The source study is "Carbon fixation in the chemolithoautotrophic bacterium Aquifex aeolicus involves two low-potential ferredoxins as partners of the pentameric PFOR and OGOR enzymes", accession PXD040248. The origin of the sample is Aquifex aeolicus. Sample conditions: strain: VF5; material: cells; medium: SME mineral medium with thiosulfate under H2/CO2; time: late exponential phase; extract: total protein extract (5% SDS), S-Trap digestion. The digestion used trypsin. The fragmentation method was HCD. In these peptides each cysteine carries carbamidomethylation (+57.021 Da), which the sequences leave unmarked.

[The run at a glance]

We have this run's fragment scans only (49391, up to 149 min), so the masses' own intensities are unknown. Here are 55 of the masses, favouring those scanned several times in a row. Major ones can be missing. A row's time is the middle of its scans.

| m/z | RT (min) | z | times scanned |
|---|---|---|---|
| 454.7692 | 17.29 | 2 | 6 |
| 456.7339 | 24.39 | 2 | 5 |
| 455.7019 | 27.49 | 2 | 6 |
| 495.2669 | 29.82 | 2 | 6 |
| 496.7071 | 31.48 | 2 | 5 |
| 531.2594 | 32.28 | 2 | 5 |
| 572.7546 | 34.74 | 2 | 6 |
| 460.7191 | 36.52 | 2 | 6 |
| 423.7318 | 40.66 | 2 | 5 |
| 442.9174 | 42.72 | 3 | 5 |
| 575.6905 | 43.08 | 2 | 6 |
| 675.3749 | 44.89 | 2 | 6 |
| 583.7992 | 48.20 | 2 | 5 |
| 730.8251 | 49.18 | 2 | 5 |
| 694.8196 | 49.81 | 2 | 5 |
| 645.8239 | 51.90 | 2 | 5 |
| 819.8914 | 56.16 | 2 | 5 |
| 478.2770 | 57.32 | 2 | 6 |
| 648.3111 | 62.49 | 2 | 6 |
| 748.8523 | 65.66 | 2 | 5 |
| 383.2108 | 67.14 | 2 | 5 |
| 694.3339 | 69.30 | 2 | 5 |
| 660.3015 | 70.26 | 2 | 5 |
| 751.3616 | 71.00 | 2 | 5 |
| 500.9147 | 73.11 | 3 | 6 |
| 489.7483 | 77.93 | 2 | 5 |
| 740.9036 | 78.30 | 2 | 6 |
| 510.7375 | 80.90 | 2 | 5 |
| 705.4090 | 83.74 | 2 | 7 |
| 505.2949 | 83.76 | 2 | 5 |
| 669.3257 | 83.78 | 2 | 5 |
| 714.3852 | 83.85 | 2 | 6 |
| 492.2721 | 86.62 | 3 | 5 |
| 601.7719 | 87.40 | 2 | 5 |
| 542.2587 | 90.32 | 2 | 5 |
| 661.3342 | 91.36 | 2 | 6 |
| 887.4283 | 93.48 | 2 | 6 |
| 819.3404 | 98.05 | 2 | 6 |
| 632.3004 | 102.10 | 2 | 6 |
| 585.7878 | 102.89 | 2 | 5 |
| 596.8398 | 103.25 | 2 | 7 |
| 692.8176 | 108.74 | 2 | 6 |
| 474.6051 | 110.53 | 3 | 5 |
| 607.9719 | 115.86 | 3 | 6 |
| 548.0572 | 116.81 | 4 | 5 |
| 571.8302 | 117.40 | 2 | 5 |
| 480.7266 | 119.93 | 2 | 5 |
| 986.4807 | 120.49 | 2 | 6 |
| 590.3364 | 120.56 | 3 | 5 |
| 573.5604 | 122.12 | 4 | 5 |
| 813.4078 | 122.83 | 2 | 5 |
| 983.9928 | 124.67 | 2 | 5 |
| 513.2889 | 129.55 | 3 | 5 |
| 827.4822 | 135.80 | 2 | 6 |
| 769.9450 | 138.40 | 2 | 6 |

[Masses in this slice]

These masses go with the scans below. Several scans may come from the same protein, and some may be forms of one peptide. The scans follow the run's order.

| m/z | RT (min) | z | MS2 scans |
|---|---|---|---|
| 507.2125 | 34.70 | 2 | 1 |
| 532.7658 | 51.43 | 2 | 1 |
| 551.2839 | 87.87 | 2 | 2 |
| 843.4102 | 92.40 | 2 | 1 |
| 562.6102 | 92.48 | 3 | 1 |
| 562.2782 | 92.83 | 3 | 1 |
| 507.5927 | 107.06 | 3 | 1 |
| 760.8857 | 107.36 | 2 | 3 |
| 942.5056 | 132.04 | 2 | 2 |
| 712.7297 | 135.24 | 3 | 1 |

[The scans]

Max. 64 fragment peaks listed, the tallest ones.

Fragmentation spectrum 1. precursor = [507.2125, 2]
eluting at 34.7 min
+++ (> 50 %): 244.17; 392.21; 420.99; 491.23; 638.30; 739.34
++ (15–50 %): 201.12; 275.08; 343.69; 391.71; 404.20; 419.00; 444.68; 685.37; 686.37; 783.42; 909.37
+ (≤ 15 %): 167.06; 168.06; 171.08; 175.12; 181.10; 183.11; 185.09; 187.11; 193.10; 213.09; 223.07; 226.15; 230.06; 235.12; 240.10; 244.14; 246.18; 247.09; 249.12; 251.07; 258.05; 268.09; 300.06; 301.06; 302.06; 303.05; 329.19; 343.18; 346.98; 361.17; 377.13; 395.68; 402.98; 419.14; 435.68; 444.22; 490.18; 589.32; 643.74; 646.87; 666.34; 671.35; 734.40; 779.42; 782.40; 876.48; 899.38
Suggested sequence: NCTFSCPK
Confidence: confident, 99%
Annotation: y2-H2O = 226.15, y2 = 244.17, a2 = 247.09, b2-NH3 = 258.05, b2 = 275.08, y6-H2O(2+) = 361.17, y3 = 404.20, y4 = 491.23, y5 = 638.30, y6 = 739.34, y7 = 899.38

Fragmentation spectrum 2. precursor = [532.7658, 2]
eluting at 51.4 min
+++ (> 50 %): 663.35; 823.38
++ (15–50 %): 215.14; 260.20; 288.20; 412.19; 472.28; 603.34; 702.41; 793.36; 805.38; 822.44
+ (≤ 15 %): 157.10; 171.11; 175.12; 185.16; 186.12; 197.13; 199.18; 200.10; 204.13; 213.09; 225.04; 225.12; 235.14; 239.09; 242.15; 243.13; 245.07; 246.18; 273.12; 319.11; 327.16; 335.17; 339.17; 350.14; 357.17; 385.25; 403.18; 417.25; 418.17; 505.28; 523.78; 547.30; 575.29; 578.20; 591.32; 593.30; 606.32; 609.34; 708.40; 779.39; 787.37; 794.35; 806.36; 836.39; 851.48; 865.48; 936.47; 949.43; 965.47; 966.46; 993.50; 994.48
Suggested sequence: AGICGTCVVK
Confidence: confident, 99%
Annotation: b3 = 242.15, y2 = 246.18, int CGT = 319.11, y7-H2O(2+) = 403.18, y7(2+) = 412.19, int GTCV = 418.17, y4 = 505.28, y5 = 606.32, y6 = 663.35, y7-H2O = 805.38, y7-NH3 = 806.36, y7 = 823.38, y8 = 936.47, y9 = 993.50

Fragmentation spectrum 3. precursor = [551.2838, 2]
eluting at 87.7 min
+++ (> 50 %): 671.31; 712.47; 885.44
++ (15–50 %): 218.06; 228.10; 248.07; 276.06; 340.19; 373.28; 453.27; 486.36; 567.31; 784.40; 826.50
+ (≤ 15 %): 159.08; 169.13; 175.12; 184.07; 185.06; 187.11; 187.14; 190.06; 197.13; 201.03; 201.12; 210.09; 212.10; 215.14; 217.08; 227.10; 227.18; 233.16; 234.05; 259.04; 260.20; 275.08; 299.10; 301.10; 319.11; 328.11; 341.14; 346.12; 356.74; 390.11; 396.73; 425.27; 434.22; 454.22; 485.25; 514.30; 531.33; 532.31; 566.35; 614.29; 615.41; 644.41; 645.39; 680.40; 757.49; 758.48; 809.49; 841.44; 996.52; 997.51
Suggested sequence: DCNPELLIK
Confidence: confident, 99%
Annotation: a2 = 248.07, y2 = 260.20, b2 = 276.06, int PEL = 340.19, int NPE = 341.14, y6(2+) = 356.74, y3 = 373.28, b3 = 390.11, int PELL = 453.27, y8-NH3(2+) = 485.25, y4 = 486.36, int PELLI = 566.35, y5 = 615.41, y6 = 712.47, y7-NH3 = 809.49, y7 = 826.50

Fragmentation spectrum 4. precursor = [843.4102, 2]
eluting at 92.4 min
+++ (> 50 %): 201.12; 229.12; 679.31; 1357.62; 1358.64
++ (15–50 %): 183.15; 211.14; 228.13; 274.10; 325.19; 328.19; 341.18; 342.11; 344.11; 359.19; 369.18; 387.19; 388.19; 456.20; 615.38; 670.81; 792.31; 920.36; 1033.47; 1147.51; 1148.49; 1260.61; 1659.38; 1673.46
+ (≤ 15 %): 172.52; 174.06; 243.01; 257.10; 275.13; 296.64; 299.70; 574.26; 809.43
Suggested sequence: DLVPLNIQSCTHCK via the M+1 peak
Confidence: fairly confident, 85%
Other candidates: another sequence or form [doubtful, 15%]
Annotation: int PL-CO = 183.15, a2 = 201.12, int PL = 211.14, int LN = 228.13, b2 = 229.12, int PLN = 325.19, b3 = 328.19, y9(2+) = 574.26, y11-NH3(2+) = 670.81, y11(2+) = 679.31, y6 = 792.31, y7 = 920.36, y8 = 1033.47, y9 = 1147.51, y11 = 1357.62

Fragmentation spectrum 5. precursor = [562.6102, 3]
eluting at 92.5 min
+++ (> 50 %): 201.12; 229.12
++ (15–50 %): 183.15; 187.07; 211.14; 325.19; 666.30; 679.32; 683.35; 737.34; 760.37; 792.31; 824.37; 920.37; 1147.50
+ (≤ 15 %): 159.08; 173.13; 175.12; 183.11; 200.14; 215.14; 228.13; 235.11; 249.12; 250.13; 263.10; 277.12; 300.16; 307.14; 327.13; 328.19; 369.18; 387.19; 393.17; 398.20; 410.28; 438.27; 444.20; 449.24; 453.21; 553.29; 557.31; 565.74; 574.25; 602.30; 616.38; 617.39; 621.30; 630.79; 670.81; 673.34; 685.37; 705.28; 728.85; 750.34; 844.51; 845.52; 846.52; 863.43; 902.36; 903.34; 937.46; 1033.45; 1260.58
Suggested sequence: DLVPLNIQSCTHCK via the M+1 peak
Confidence: confident, 99%
Annotation: int PL-CO = 183.15, int LN-CO = 200.14, a2 = 201.12, int PL = 211.14, int LN = 228.13, b2 = 229.12, y2 = 307.14, int PLN = 325.19, b3 = 328.19, int PLNI = 438.27, y3 = 444.20, y11(3+) = 453.21, y9-NH3(2+) = 565.74, y9(2+) = 574.25, y10(2+) = 630.79, y11-NH3(2+) = 670.81, y11(2+) = 679.32, y5 = 705.28, y12(2+) = 728.85, y6 = 792.31, y7-H2O = 902.36, y7-NH3 = 903.34, y7 = 920.37, y8 = 1033.45, y9 = 1147.50, y10 = 1260.58

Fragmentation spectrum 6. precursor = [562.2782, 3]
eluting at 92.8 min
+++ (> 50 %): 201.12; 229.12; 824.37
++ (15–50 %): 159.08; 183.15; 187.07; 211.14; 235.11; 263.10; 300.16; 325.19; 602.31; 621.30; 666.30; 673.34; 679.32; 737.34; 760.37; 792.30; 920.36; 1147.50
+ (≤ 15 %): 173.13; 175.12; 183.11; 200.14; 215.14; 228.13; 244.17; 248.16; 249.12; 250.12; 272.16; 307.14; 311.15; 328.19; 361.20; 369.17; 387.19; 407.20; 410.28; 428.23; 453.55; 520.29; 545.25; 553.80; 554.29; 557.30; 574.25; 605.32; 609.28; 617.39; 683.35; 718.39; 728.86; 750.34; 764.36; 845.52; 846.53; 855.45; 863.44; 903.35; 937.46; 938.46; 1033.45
Suggested sequence: DLVPLNIQSCTHCK
Confidence: confident, 99%
Annotation: a2 = 201.12, b2 = 229.12, y2 = 307.14, int PLN = 325.19, b3 = 328.19, y4 = 545.25, y9(2+) = 574.25, y11(2+) = 679.32, y12(2+) = 728.86, y6 = 792.30, y7-NH3 = 903.35, y7 = 920.36, y8 = 1033.45, y9 = 1147.50
Likely interfering peptide: DALSAGTM(ox)WR, 2+, precursor 562.26. Ions: y1 = 175.12, b2 = 187.07, b3 = 300.16, y2 = 361.20, b4 = 387.19, y5 = 666.30, y6 = 737.34, y7 = 824.37, y8 = 937.46

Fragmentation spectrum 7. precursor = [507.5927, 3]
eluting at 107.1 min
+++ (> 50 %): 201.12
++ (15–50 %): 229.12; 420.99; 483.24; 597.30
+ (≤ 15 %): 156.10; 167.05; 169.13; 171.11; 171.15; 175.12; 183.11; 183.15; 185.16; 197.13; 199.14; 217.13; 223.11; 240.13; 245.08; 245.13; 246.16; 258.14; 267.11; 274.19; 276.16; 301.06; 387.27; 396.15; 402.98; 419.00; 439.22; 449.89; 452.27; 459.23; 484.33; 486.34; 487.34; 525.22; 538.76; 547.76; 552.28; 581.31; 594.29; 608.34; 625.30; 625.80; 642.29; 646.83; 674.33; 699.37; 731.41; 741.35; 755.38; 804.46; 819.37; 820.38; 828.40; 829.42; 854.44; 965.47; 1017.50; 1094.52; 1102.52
Suggested sequence: DLVVEHEFIYEK
Confidence: confident, 99%
Annotation: int VV-CO = 171.15, int VV = 199.14, a2 = 201.12, b2 = 229.12, y2-H2O = 258.14, int EH = 267.11, y2 = 276.16, int EHE = 396.15, y3 = 439.22, y7(2+) = 483.24, y8-H2O(2+) = 538.76, y8(2+) = 547.76, y9(2+) = 597.30, y10(2+) = 646.83, y5 = 699.37, y6 = 828.40, y7 = 965.47, y8 = 1094.52

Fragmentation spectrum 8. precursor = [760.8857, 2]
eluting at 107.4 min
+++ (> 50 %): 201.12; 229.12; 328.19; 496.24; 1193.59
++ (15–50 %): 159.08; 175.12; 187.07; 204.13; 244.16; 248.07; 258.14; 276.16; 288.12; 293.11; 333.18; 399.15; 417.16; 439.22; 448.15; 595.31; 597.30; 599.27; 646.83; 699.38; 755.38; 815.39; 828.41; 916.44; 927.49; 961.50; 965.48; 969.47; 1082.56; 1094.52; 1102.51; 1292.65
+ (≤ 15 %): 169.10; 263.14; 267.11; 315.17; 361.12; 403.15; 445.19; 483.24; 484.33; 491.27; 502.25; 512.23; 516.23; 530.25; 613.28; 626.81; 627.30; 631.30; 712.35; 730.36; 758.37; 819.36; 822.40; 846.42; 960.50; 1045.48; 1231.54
The same neutral mass as scan 7, at another charge and at about the same time. Recurring here: that scan's y3, y5, y6, y7, y7(2+), y8, y9(2+) and y10(2+).
Suggested sequence: DLVVEHEFIYEK
Confidence: confident, 99%
Annotation: a2 = 201.12, b2 = 229.12, y2-H2O = 258.14, y2 = 276.16, int YE = 293.11, b3 = 328.19, y3 = 439.22, y7(2+) = 483.24, y9(2+) = 597.30, y10(2+) = 646.83, y5 = 699.38, b7 = 822.40, y6 = 828.41, y7 = 965.48, b8 = 969.47, b9 = 1082.56, y8 = 1094.52, y9 = 1193.59, y10 = 1292.65

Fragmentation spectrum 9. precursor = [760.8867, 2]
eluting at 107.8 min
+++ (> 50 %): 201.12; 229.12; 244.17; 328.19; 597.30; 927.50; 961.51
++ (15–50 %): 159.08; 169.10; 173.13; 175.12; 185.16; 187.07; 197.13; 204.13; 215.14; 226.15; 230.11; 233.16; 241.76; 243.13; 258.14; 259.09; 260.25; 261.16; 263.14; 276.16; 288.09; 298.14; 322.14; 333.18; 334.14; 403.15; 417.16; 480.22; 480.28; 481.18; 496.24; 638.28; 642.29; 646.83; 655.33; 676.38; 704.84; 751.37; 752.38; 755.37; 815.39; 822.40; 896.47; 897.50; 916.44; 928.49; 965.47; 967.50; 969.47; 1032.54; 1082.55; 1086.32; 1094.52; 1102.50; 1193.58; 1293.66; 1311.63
Same precursor as scan 8 and at about the same time. The peaks in common include that scan's b8, b9, y2, y7, y8, y9, y9(2+) and y10(2+).
Suggested sequence: DLVVEHEFIYEK
Confidence: confident, 99%
Annotation: a2 = 201.12, b2 = 229.12, y2-H2O = 258.14, y2 = 276.16, b3 = 328.19, y9(2+) = 597.30, y10(2+) = 646.83, prec-NH3(2+) = 752.38, b7 = 822.40, y7 = 965.47, b8 = 969.47, b9 = 1082.55, y8 = 1094.52, y9 = 1193.58

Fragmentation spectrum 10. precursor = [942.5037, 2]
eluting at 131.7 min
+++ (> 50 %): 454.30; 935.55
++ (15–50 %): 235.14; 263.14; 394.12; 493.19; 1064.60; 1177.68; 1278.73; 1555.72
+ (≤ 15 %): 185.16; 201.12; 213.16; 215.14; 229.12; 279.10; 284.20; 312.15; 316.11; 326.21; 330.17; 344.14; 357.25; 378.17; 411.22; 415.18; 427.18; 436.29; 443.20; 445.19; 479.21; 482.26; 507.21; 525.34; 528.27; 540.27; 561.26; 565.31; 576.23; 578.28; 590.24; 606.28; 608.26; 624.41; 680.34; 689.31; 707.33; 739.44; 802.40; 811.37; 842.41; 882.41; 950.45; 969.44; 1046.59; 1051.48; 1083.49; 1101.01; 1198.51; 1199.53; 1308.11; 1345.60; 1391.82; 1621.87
Suggested sequence: VYDDITLEPVDVAPPIK
Confidence: confident, 99%
Annotation: int DI-CO = 201.12, int IT = 215.14, int DI = 229.12, a2 = 235.14, b2 = 263.14, int YD = 279.10, int PVD = 312.15, int DIT = 330.17, int DDI = 344.14, y3 = 357.25, b3 = 378.17, int YDD = 394.12, int PVDV = 411.22, y4-H2O = 436.29, int DDIT = 445.19, y4 = 454.30, int PVDVA = 482.26, b4 = 493.19, int YDDI = 507.21, y5 = 525.34, a5 = 578.28, b5 = 606.28, y6 = 624.41, b6-H2O = 689.31, b6 = 707.33, y7 = 739.44, b7-H2O = 802.40, y9 = 935.55, y10-H2O = 1046.59, y10 = 1064.60, y11 = 1177.68, y12 = 1278.73, y13 = 1391.82, y15 = 1621.87
Likely interfering peptide: VLAEDVVSDTDKPLFDNSAMDGYAVR, 3+, precursor 943.12. Ions: b2 = 213.16, b3 = 284.20, b5 = 528.27, y5 = 565.31, y6 = 680.34, y7 = 811.37, y8 = 882.41, y9 = 969.44, y10 = 1083.49, y11 = 1198.51, y14 = 1555.72

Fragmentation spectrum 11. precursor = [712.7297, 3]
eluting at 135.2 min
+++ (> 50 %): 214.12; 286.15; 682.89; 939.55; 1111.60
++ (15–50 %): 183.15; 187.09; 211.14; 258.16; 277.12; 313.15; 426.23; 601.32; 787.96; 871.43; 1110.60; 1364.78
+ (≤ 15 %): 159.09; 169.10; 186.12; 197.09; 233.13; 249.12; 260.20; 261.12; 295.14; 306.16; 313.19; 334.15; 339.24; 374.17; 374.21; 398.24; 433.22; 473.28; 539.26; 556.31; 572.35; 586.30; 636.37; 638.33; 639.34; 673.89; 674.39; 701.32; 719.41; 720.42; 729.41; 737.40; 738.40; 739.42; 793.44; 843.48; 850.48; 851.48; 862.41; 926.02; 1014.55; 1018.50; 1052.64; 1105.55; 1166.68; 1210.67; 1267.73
Suggested sequence: VWFEPLPTNIPLKPDELK
Confidence: confident, 99%
Annotation: Imm-W = 159.09, int PL-CO = 183.15, int PL = 211.14, int FE-CO = 249.12, a2 = 258.16, y2 = 260.20, int FE = 277.12, b2 = 286.15, int PTN-H2O = 295.14, int WF-CO = 306.16, int PTN = 313.15, int WF = 334.15, int PLK = 339.24, int FEP = 374.17, int LPTN = 426.23, b3 = 433.22, y5 = 601.32, int PLPTNI = 636.37, y12-H2O(2+) = 673.89, y12-NH3(2+) = 674.39, y12(2+) = 682.89, y6 = 729.41, y14(2+) = 787.96, y15-H2O(2+) = 843.48, y16(2+) = 926.02, y8 = 939.55, y9 = 1052.64, y10 = 1166.68, y11 = 1267.73, y12 = 1364.78

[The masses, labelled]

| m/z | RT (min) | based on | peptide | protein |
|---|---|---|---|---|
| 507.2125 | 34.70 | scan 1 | NCTFSCPK | frdB2 |
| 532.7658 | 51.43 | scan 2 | AGICGTCVVK | frdB2 |
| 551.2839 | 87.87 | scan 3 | DCNPELLIK | frdB2 |
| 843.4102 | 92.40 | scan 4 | DLVPLNIQSCTHCK via the M+1 peak | frdB2 |
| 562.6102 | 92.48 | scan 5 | DLVPLNIQSCTHCK via the M+1 peak | frdB2 |
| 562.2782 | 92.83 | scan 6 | DLVPLNIQSCTHCK | frdB2 |
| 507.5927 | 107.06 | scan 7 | DLVVEHEFIYEK | frdB2 |
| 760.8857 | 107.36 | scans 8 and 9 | DLVVEHEFIYEK | frdB2 |
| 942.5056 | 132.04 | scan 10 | VYDDITLEPVDVAPPIK | frdB2 |
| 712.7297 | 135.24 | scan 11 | VWFEPLPTNIPLKPDELK | frdB2 |

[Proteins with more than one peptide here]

- Scans 1, 2, 3, 4, 5, 6, 7, 8, 9, 10 and 11: 7 peptides of Fumarate reductase iron-sulfur subunit (frdB2, O66892). These scans cover residues 49-58, 71-99, 105-122 and 176-206 of its 230 residues.